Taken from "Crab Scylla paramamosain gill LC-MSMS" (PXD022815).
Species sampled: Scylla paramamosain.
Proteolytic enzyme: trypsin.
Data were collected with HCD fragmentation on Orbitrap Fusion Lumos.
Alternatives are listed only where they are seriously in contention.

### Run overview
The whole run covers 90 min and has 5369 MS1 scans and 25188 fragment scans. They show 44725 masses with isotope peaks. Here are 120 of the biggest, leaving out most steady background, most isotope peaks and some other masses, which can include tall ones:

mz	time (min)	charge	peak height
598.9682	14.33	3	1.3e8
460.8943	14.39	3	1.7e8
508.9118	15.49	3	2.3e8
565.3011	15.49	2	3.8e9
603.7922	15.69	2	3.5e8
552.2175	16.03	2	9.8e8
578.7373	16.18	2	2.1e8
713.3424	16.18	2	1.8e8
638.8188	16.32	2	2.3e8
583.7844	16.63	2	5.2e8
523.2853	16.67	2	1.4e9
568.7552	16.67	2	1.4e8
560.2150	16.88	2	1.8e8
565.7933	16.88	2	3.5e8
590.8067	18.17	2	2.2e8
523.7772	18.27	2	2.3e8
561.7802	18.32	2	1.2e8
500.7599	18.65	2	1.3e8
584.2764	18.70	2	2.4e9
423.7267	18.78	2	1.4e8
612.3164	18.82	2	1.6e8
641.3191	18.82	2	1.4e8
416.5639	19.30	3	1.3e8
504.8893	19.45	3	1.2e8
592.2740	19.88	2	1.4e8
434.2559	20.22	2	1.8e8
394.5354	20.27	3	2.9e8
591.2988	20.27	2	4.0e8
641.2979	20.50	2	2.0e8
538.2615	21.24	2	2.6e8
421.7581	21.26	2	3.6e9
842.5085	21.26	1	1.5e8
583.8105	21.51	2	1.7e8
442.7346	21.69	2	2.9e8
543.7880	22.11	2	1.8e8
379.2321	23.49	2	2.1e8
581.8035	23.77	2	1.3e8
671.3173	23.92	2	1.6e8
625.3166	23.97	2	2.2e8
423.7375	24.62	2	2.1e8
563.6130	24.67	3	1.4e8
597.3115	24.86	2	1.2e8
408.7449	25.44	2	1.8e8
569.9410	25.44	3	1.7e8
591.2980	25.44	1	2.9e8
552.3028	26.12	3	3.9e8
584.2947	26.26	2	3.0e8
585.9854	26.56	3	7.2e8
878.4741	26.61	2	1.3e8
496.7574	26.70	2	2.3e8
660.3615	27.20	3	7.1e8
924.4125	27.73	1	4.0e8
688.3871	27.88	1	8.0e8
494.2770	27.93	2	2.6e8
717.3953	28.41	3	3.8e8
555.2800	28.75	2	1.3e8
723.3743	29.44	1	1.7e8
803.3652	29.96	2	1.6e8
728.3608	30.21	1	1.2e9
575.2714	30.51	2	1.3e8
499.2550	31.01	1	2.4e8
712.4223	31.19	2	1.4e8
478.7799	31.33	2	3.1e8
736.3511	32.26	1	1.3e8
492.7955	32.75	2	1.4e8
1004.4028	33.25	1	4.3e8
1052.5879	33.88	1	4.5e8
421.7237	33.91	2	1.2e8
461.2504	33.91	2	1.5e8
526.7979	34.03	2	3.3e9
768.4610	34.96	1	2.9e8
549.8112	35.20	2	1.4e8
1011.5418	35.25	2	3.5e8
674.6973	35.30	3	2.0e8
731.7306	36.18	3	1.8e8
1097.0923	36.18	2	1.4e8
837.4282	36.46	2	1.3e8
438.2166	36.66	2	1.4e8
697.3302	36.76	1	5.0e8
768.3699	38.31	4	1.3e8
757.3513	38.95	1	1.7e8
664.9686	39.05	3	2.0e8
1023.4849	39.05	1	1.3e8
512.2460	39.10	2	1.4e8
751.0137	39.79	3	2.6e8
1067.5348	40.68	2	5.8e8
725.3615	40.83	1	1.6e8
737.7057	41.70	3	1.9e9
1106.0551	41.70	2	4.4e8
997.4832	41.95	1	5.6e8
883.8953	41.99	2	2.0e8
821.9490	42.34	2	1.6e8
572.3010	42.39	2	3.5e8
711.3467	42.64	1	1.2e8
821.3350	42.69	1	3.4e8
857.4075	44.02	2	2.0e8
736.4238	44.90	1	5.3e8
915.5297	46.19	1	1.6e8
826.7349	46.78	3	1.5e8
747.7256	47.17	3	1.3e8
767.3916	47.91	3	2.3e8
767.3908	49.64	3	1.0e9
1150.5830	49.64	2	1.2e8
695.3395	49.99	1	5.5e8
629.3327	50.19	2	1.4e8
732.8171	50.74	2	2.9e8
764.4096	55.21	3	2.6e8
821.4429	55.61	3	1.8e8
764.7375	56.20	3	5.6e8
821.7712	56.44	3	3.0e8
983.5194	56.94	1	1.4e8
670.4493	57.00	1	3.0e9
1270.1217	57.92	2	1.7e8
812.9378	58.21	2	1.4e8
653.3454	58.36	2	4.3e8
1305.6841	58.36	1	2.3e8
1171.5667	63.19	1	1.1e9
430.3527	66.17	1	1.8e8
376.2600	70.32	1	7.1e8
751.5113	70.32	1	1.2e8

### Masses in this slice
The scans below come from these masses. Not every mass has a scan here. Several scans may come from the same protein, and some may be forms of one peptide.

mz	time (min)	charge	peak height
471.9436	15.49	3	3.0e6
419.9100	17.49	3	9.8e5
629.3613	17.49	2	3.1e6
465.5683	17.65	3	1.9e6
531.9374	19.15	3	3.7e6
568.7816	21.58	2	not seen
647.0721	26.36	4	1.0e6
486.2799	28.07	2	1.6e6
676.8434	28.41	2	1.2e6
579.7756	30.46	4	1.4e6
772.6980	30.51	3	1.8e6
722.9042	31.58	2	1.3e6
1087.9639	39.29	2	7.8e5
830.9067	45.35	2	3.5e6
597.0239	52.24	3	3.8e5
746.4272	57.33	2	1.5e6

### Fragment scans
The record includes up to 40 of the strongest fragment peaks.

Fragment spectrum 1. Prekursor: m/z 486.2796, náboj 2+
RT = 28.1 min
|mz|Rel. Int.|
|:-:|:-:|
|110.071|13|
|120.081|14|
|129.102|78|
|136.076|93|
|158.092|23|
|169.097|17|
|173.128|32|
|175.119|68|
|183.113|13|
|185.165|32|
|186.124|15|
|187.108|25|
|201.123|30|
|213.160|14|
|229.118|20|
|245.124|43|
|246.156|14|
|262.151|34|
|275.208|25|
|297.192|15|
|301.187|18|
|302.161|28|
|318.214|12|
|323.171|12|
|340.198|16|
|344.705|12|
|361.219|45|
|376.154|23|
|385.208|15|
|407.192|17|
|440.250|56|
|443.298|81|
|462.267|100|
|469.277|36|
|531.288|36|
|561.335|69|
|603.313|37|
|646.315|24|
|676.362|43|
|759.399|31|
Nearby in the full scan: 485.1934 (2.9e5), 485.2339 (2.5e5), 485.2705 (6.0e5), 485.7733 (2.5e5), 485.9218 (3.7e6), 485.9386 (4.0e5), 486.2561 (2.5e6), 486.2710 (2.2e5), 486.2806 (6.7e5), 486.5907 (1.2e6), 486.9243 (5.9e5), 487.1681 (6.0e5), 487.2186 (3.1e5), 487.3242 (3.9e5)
Proposed peptide: VLLDVGEAR
Confidence in the match: very high, 99%
Alternative assignments: none
Source protein: Beta-lactamase-like protein 2 homolog (O3P69_017942, A0AAW0THL3)
Peaks accounted for: y1 at 175.119 | y2 at 246.156 | y5 at 531.288 | y6 at 646.315 | y7 at 759.399 | b2 at 213.160 | y1-NH3 at 158.092 | a2 at 185.165

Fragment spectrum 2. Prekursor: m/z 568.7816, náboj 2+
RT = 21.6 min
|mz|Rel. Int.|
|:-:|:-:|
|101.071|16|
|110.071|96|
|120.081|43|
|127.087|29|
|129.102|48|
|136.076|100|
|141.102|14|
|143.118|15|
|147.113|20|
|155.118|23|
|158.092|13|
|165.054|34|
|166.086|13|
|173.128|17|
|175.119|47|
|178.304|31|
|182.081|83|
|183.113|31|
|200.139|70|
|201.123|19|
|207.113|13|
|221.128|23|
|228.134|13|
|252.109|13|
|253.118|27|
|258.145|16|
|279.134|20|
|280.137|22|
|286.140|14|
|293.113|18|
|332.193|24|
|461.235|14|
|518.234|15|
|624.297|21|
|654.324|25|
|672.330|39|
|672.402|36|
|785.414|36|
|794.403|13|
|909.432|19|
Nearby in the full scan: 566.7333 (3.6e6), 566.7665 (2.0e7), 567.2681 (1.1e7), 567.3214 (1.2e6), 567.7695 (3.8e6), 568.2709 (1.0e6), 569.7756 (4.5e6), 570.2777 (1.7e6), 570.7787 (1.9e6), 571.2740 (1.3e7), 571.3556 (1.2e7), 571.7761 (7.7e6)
Proposed peptide: NLDGIYEGQK
Confidence in the match: high, 95%
Alternative assignments: none
Source protein: Large ribosomal subunit protein uL18 (O3P69_003432, A0AAW0UGN9)
Peaks accounted for: y1 at 147.113 | y3 at 332.193 | y4 at 461.235 | y5 at 624.297 | y7 at 794.403 | y8 at 909.432 | b2 at 228.134 | y1-H2O at 129.102 | y2-NH3 at 258.145 | a2 at 200.139 | int. LDG at 286.140 | Imm-Q at 101.071 | Imm-Y at 136.076

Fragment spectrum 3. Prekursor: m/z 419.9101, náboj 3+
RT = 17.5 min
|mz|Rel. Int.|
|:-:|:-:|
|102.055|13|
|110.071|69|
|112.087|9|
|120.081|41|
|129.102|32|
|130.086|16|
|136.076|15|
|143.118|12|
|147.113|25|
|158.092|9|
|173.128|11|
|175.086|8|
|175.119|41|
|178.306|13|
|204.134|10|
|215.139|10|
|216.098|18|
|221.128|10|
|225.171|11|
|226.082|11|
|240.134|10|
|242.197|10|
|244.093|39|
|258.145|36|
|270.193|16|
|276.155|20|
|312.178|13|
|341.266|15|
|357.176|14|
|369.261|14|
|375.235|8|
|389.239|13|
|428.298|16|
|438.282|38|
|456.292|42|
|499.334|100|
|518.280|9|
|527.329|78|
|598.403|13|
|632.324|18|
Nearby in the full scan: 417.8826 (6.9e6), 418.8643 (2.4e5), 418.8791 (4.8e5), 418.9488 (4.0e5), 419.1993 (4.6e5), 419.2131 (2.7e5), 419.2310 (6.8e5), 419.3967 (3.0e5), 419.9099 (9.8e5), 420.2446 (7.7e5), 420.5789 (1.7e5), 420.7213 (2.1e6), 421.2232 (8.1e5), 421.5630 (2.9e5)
Proposed peptide: RLVSAVNEIEK
Confidence in the match: very high, 99%
Alternative assignments: none
Source protein: Arginine kinase Scy p 2.0101 (H6VGI3)
Peaks accounted for: y1 at 147.113 | y2 at 276.155 | y3 at 389.239 | y4 at 518.280 | y5 at 632.324 | b2 at 270.193 | b3 at 369.261 | b4 at 456.292 | b5 at 527.329 | y1-H2O at 129.102 | y1-NH3 at 130.086 | y2-H2O at 258.145 | b4-H2O at 438.282 | a2 at 242.197 | a3 at 341.266 | a4 at 428.298 | a5 at 499.334 | int. NEI at 357.176 | Imm-E at 102.055 | Imm-R-NH3 at 112.087

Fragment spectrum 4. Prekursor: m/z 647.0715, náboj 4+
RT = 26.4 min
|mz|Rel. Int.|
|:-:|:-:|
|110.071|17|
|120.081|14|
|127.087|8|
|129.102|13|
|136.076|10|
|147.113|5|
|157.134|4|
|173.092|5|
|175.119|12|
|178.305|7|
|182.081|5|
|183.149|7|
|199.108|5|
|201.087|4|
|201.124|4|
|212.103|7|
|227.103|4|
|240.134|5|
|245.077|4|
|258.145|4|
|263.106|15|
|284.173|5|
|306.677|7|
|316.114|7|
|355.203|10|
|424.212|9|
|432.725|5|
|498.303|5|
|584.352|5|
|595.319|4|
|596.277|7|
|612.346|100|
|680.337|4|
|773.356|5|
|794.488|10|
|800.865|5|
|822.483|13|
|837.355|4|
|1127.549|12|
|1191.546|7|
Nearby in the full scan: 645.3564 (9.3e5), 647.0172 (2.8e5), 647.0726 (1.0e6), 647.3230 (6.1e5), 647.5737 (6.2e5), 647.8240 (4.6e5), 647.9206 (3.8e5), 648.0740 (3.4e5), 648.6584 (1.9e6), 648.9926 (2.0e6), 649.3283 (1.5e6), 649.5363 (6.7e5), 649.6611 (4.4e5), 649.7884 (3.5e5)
Proposed peptide: LRDLNPLVGTAEDPEKYNEM(ox)HK
Confidence in the match: high, 90%
Alternative assignments: none
Source protein: L-lactate dehydrogenase (O3P69_000461, A0AAW0UXI5)
Peaks accounted for: y1 at 147.113 | y2 at 284.173 | y6 at 837.355 | y9 at 1191.546 | y9(2+) at 596.277 | b4 at 498.303 | b5 at 612.346 | b5(2+) at 306.677 | b6(2+) at 355.203 | b7 at 822.483 | y1-H2O at 129.102 | y6-CH4SO at 773.356 | y9-CH4SO at 1127.549 | b2-NH3(2+) at 127.087 | b5-NH3 at 595.319 | a5 at 584.352 | a7 at 794.488 | int. TA at 173.092 | int. PE-CO at 199.108 | int. AE at 201.087 | int. NP at 212.103 | int. PE at 227.103 | int. EK-H2O at 240.134 | int. ED at 245.077 | int. EK at 258.145 | int. AED at 316.114 | Imm-H at 110.071 | Imm-Y at 136.076

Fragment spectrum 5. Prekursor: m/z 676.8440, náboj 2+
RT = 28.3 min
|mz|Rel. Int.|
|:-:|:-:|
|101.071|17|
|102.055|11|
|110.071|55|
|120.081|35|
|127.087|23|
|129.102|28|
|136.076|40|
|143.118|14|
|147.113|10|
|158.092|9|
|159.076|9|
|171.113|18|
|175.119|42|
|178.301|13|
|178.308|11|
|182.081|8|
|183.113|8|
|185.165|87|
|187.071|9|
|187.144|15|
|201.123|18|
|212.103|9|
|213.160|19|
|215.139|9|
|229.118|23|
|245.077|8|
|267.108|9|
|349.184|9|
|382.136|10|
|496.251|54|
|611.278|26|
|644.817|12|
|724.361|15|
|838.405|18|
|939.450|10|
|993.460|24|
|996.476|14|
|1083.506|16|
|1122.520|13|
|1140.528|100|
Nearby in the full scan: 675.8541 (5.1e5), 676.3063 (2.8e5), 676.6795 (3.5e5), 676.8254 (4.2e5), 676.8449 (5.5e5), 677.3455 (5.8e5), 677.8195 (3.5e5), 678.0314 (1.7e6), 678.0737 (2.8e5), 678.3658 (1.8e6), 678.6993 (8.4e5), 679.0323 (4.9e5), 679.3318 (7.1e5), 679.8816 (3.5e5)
Proposed peptide: VIGSGTNLDSSRF
Confidence in the match: very high, 99%
Alternative assignments: none
Source protein: L-lactate dehydrogenase (O3P69_000461, A0AAW0UXI5)
Peaks accounted for: y4 at 496.251 | y5 at 611.278 | y6 at 724.361 | y7 at 838.405 | y8 at 939.450 | y9 at 996.476 | y10 at 1083.506 | y11 at 1140.528 | b2 at 213.160 | y11-H2O at 1122.520 | a2 at 185.165 | int. IG-CO at 143.118 | int. GT at 159.076 | int. IG at 171.113 | int. LD-CO at 201.123 | int. LD at 229.118 | Imm-F at 120.081

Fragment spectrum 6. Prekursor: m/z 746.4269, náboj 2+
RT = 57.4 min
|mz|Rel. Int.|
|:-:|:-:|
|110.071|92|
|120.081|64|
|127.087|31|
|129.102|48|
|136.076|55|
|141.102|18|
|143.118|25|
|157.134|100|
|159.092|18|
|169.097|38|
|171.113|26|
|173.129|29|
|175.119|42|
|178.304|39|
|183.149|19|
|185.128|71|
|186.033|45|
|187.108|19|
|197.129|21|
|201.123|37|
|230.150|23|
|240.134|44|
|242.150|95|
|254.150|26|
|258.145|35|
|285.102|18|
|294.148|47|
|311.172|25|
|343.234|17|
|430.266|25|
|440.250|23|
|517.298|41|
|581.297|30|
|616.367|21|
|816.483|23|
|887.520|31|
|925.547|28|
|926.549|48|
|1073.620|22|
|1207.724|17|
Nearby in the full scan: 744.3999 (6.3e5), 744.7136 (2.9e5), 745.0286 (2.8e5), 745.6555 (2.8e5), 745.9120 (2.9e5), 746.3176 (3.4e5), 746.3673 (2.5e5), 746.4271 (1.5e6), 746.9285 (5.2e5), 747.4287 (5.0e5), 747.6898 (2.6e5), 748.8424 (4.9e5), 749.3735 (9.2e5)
Proposed peptide: AIGLSVASLVSSIM(ox)K
Confidence in the match: low, 40%
Alternative assignments: other, low, 60%
Source protein: L-lactate dehydrogenase (O3P69_000461, A0AAW0UXI5), if the peptide is right
Peaks accounted for: y2 at 294.148 | y5 at 581.297 | b2 at 185.128 | b3 at 242.150 | y1-H2O at 129.102 | y2-CH4SO at 230.150 | y3-CH4SO at 343.234 | y4-CH4SO at 430.266 | y5-CH4SO at 517.298 | y6-CH4SO at 616.367 | y8-CH4SO at 816.483 | y9-CH4SO at 887.520 | y11-CH4SO at 1073.620 | a2 at 157.134 | int. GLS-H2O at 240.134 | int. GLS at 258.145

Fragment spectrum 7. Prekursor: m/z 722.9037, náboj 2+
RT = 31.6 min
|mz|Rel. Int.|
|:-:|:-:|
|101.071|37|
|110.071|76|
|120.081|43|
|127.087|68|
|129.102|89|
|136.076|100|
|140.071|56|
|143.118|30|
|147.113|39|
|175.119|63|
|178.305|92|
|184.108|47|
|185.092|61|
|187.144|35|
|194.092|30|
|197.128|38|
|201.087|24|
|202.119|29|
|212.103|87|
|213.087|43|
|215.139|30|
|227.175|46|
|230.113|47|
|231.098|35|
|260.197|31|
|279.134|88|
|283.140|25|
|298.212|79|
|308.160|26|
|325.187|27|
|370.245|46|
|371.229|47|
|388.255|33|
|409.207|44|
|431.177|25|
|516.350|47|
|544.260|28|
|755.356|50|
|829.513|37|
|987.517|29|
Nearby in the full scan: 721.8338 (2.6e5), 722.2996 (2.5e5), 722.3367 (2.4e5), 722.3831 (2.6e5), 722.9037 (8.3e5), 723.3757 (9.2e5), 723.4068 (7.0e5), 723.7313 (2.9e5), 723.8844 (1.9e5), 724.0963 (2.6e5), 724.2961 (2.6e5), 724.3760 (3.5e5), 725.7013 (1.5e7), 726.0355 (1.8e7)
Proposed peptide: unassigned

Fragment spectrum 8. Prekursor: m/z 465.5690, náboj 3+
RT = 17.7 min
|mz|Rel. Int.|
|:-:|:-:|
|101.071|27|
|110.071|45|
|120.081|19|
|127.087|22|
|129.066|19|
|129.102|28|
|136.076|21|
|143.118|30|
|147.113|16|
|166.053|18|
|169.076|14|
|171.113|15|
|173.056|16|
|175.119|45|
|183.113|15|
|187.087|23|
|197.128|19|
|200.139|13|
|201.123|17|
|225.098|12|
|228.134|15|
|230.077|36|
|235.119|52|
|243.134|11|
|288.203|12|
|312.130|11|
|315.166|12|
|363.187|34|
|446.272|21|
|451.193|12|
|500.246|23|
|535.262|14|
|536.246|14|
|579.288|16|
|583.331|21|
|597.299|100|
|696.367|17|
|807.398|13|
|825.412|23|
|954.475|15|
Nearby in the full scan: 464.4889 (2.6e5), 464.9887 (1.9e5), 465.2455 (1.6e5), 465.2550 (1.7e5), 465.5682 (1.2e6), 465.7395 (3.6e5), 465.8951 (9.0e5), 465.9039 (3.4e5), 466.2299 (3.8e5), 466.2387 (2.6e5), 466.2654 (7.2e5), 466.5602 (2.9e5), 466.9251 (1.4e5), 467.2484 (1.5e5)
Proposed peptide: GAVDGGIEVPHSEK
Confidence in the match: very high, 99%
Alternative assignments: none
Source protein: Large ribosomal subunit protein uL18 (O3P69_003432, A0AAW0UGN9)
Peaks accounted for: y1 at 147.113 | y3 at 363.187 | y4 at 500.246 | y5 at 597.299 | y6 at 696.367 | y7 at 825.412 | b2 at 129.066 | b3 at 228.134 | y1-H2O at 129.102 | y5-H2O at 579.288 | y7-H2O at 807.398 | a2 at 101.071 | a3 at 200.139 | int. DGG at 230.077 | int. PHSE at 451.193 | Imm-H at 110.071

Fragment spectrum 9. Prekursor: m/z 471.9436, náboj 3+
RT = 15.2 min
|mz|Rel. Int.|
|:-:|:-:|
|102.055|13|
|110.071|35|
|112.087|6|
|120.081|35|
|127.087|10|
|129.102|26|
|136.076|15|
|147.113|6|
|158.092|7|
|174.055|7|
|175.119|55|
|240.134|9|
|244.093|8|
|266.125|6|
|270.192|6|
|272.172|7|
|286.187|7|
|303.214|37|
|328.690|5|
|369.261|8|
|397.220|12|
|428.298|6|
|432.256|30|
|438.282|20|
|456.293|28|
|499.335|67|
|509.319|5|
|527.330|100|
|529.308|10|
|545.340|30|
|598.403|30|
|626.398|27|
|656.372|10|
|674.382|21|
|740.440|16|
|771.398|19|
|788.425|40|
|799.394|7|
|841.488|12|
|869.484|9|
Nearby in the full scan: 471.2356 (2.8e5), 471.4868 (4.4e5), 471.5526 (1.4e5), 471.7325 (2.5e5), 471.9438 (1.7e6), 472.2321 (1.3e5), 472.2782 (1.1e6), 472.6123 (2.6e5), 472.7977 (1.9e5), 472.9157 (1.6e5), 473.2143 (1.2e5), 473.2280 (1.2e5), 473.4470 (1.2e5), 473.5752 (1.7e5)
Relative to scan 3, this peptide measures about 156.10 Da heavier. The peaks in common include scan 3's b2, b3, b4 and b5. Moved by the same mass: that scan's y1 to 303.214 (y2 here), y2 to 432.256 (y3 here), y3 to 545.340 (y4 here), y4 to 674.382 (y5 here), y5 to 788.425 (y6 here).
Proposed peptide: RLVSAVNEIEKR
Confidence in the match: very high, 99%
Alternative assignments: none
Source protein: Arginine kinase Scy p 2.0101 (H6VGI3)
Peaks accounted for: y1 at 175.119 | y2 at 303.214 | y3 at 432.256 | y4 at 545.340 | y5 at 674.382 | y6 at 788.425 | b2 at 270.192 | b3 at 369.261 | b4 at 456.293 | b5 at 527.330 | b6 at 626.398 | b7 at 740.440 | b8 at 869.484 | y1-NH3 at 158.092 | y2-NH3 at 286.187 | y5-H2O at 656.372 | y5-H2O(2+) at 328.690 | y6-NH3 at 771.398 | b2-NH3(2+) at 127.087 | b4-H2O at 438.282 | b5-H2O at 509.319 | a4 at 428.298 | a5 at 499.335 | a6 at 598.403 | a8 at 841.488 | int. NE at 244.093 | Imm-E at 102.055 | Imm-R-NH3 at 112.087

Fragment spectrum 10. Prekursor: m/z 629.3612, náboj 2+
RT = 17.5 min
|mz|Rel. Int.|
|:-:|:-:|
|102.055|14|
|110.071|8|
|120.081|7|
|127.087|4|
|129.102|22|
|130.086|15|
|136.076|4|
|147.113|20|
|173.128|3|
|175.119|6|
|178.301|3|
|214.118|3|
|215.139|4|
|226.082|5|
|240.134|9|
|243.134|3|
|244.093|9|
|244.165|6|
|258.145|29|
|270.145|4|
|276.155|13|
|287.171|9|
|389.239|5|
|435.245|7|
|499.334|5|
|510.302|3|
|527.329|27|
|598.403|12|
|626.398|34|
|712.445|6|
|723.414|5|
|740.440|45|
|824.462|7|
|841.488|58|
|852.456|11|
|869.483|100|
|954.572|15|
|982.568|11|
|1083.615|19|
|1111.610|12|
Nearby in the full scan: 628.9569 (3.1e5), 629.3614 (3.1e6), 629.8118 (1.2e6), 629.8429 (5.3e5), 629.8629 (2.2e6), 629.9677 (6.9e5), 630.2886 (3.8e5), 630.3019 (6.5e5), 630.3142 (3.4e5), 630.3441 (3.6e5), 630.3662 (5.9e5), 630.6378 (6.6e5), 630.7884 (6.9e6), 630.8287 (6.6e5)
The same neutral mass as scan 3, in a different charge state and at about the same time. Shared peaks include scan 3's b5, y1, y2 and y3.
Proposed peptide: RLVSAVNEIEK
Confidence in the match: very high, 99%
Alternative assignments: none
Source protein: Arginine kinase Scy p 2.0101 (H6VGI3)
Peaks accounted for: y1 at 147.113 | y2 at 276.155 | y3 at 389.239 | b5 at 527.329 | b6 at 626.398 | b7 at 740.440 | b8 at 869.483 | b8(2+) at 435.245 | b9 at 982.568 | b10 at 1111.610 | y1-H2O at 129.102 | y1-NH3 at 130.086 | y2-H2O at 258.145 | b5-NH3 at 510.302 | b7-NH3 at 723.414 | b8-NH3 at 852.456 | a5 at 499.334 | a6 at 598.403 | a7 at 712.445 | a8 at 841.488 | a9 at 954.572 | a10 at 1083.615 | int. VN at 214.118 | int. EI-CO at 215.139 | int. NE-H2O at 226.082 | int. EI at 243.134 | int. NE at 244.093 | Imm-E at 102.055

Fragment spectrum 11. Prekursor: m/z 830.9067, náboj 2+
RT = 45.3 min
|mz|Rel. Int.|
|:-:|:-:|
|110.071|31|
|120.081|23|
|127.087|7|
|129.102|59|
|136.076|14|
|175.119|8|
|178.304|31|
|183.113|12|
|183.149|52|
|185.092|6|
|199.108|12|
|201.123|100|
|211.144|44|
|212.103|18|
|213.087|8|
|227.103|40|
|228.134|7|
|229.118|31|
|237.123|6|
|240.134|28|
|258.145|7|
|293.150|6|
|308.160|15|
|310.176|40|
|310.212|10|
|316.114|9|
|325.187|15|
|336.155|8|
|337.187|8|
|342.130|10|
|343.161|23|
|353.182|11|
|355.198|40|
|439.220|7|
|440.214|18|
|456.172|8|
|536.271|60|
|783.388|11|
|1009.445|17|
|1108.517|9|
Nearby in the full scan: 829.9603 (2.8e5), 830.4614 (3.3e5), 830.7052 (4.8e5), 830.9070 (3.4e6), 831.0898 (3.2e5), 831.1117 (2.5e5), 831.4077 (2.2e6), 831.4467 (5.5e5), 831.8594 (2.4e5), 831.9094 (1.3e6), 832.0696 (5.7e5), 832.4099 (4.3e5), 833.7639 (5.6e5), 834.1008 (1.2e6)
Proposed peptide: DLNPLVGTAEDPEKY
Confidence in the match: very high, 99%
Alternative assignments: none
Source protein: L-lactate dehydrogenase (O3P69_000461, A0AAW0UXI5)
Peaks accounted for: y2 at 310.176 | y3 at 439.220 | y4 at 536.271 | y9 at 1009.445 | y10 at 1108.517 | b2 at 229.118 | b3 at 343.161 | b4 at 440.214 | y2-NH3 at 293.150 | a2 at 201.123 | int. VGT-H2O at 240.134 | int. VGT at 258.145 | int. PLV at 310.212 | int. AED at 316.114 | int. LNP at 325.187 | int. PEK-H2O at 337.187 | int. EDP at 342.130 | int. PEK at 355.198 | Imm-Y at 136.076

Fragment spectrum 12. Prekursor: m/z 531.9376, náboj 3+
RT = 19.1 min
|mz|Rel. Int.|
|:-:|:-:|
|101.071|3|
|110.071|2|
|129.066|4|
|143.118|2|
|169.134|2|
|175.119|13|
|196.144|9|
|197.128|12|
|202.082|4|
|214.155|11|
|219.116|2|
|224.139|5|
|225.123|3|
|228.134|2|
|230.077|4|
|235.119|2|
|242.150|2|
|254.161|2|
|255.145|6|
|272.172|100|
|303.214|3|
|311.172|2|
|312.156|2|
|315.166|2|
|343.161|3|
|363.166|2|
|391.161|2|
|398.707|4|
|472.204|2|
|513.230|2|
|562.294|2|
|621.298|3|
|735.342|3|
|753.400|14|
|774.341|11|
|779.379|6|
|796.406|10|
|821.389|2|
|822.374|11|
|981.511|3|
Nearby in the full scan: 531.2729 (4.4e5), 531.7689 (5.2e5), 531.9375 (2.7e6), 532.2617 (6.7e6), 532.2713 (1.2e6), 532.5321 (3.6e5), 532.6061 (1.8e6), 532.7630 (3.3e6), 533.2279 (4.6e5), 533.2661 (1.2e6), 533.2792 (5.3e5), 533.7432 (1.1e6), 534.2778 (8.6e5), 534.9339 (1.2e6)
Proposed peptide: GAVDGGIEVPHSEK(carb)R
Confidence in the match: very low, 30%
Alternative assignments: other, moderate, 70%
Source protein: Large ribosomal subunit protein uL18 (O3P69_003432, A0AAW0UGN9), if the peptide is right
Peaks accounted for: y1 at 175.119 | y4 at 562.294 | y6 at 796.406 | y6(2+) at 398.707 | b2 at 129.066 | b3 at 228.134 | b4 at 343.161 | y6-NH3 at 779.379 | a2 at 101.071 | a4 at 315.166 | Imm-H at 110.071

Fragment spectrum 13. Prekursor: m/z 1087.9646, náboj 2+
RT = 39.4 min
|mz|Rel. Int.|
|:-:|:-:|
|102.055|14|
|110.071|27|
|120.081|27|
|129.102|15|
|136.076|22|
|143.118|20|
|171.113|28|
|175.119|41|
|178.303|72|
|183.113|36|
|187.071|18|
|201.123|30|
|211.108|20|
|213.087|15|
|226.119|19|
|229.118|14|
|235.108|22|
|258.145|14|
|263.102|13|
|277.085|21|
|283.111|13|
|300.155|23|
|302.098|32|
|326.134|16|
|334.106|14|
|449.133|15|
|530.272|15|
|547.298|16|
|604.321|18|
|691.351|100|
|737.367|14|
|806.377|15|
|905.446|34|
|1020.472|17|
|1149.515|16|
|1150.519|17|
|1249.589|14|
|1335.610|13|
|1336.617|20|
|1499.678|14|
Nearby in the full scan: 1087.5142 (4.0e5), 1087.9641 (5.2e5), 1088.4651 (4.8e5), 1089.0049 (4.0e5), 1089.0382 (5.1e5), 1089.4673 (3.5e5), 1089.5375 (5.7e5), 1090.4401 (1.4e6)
Proposed peptide: EVDGEM(ox)YSVEDVDSGPGAFR
Confidence in the match: very high, 99%
Alternative assignments: none
Source protein: Large ribosomal subunit protein uL18 (O3P69_003432, A0AAW0UGN9)
Peaks accounted for: y1 at 175.119 | y5 at 547.298 | y6 at 604.321 | y7 at 691.351 | y8 at 806.377 | y9 at 905.446 | y10 at 1020.472 | y11 at 1149.515 | y13 at 1335.610 | b2 at 229.118 | y5-NH3 at 530.272 | b2-H2O at 211.108 | b3-H2O at 326.134 | a1 at 102.055 | a2 at 201.123 | int. GE at 187.071 | int. PGA at 226.119 | int. EM(ox) at 277.085 | int. DGE at 302.098 | int. GEM(ox) at 334.106 | int. DGEM(ox) at 449.133 | Imm-F at 120.081 | Imm-Y at 136.076 | y11+i at 1150.519 | y13+i at 1336.617

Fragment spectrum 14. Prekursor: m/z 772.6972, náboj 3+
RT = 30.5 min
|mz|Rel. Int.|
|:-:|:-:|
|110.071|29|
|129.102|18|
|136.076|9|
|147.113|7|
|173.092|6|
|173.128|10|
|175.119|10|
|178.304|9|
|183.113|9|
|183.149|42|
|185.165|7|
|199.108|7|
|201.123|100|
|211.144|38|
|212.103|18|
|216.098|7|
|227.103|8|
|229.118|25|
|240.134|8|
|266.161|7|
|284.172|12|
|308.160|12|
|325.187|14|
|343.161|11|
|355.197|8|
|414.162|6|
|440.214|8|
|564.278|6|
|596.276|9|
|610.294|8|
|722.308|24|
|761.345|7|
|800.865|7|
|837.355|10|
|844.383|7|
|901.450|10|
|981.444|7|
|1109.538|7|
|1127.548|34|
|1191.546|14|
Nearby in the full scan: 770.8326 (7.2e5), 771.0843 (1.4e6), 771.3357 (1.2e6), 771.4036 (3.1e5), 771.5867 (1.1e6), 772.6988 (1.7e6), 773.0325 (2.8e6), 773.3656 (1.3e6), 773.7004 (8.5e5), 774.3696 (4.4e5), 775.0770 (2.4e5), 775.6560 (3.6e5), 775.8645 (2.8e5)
Relative to scan 4, this peptide measures about 269.19 Da lighter. Recurring here: scan 4's y1, y2, y6, y9 and y9(2+). Moved by the same mass: that scan's b4 to 229.118 (b2 here), b5 to 343.161 (b3 here).
Proposed peptide: DLNPLVGTAEDPEKYNEM(ox)HK
Confidence in the match: high, 90%
Alternative assignments: none
Source protein: L-lactate dehydrogenase (O3P69_000461, A0AAW0UXI5)
Peaks accounted for: y1 at 147.113 | y2 at 284.172 | y6 at 837.355 | y9 at 1191.546 | y9(2+) at 596.276 | b2 at 229.118 | b3 at 343.161 | b4 at 440.214 | y1-H2O at 129.102 | y2-H2O at 266.161 | y5-CH4SO at 610.294 | y7-CH4SO at 901.450 | y9-CH4SO at 1127.548 | y9-CH4SO(2+) at 564.278 | a2 at 201.123 | int. LNP at 325.187 | int. PEK at 355.197 | int. PEKYNE at 761.345 | Imm-H at 110.071 | Imm-Y at 136.076

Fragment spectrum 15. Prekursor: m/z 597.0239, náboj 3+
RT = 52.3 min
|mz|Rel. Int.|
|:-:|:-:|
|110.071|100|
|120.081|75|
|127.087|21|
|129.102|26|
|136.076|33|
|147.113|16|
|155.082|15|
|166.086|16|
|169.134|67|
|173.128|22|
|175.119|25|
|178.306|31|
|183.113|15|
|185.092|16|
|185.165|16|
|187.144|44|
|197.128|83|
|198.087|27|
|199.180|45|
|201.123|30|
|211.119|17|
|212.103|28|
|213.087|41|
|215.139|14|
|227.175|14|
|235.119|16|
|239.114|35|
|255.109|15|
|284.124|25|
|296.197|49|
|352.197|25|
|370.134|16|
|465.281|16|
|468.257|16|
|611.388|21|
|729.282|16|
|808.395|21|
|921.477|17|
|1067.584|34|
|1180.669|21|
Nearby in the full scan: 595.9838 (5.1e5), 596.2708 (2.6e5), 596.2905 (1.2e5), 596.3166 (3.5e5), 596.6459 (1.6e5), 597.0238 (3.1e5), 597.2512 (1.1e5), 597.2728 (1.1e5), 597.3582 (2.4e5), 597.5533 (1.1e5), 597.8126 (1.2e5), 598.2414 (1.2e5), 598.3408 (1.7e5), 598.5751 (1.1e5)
Proposed peptide: LSLPVVLGENGVTHIIK
Confidence in the match: high, 90%
Alternative assignments: none
Source protein: L-lactate dehydrogenase (O3P69_000461, A0AAW0UXI5)
Peaks accounted for: y1 at 147.113 | y3(2+) at 187.144 | y5 at 611.388 | y10 at 1067.584 | y11 at 1180.669 | b2 at 201.123 | y1-H2O at 129.102 | b2-H2O at 183.113 | b3-H2O at 296.197 | a2 at 173.128 | int. THI at 352.197 | int. THII at 465.281 | Imm-H at 110.071

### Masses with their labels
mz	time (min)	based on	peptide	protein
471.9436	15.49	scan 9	RLVSAVNEIEKR	Arginine kinase Scy p 2.0101 (H6VGI3)
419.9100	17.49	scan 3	RLVSAVNEIEK	Arginine kinase Scy p 2.0101 (H6VGI3)
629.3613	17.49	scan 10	RLVSAVNEIEK	Arginine kinase Scy p 2.0101 (H6VGI3)
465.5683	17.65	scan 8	GAVDGGIEVPHSEK	Large ribosomal subunit protein uL18 (A0AAW0UGN9)
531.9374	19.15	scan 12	GAVDGGIEVPHSEK(carb)R (only a guess)	Large ribosomal subunit protein uL18 (A0AAW0UGN9), if the peptide is right
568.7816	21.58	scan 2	NLDGIYEGQK	Large ribosomal subunit protein uL18 (A0AAW0UGN9)
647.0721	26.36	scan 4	LRDLNPLVGTAEDPEKYNEM(ox)HK	L-lactate dehydrogenase (A0AAW0UXI5)
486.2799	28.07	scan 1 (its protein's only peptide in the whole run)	VLLDVGEAR	Beta-lactamase-like protein 2 homolog (A0AAW0THL3) (rests on one peptide)
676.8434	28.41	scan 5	VIGSGTNLDSSRF	L-lactate dehydrogenase (A0AAW0UXI5)
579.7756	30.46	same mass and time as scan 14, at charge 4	DLNPLVGTAEDPEKYNEM(ox)HK	L-lactate dehydrogenase (A0AAW0UXI5)
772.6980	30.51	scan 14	DLNPLVGTAEDPEKYNEM(ox)HK	L-lactate dehydrogenase (A0AAW0UXI5)
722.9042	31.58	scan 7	unknown	-
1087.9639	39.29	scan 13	EVDGEM(ox)YSVEDVDSGPGAFR	Large ribosomal subunit protein uL18 (A0AAW0UGN9)
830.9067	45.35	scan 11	DLNPLVGTAEDPEKY	L-lactate dehydrogenase (A0AAW0UXI5)
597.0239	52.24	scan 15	LSLPVVLGENGVTHIIK	L-lactate dehydrogenase (A0AAW0UXI5)
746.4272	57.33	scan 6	AIGLSVASLVSSIM(ox)K (only a guess)	L-lactate dehydrogenase (A0AAW0UXI5), if the peptide is right

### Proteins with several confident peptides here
- Scans 2, 8 and 13: 3 peptides of Large ribosomal subunit protein uL18 (O3P69_003432, A0AAW0UGN9). These scans cover residues 114-143 and 165-178 of its 305 residues. Scan 12 may belong here too.
- Scans 3, 9 and 10: 2 peptides of Arginine kinase Scy p 2.0101 (H6VGI3). These scans cover residues 245-256 of its 357 residues.
- Scans 4, 5, 11, 14 and 15: 5 peptides of L-lactate dehydrogenase (O3P69_000461, A0AAW0UXI5). These scans cover residues 209-221, 262-283 and 340-356 of its 383 residues. Scan 6 may belong here too.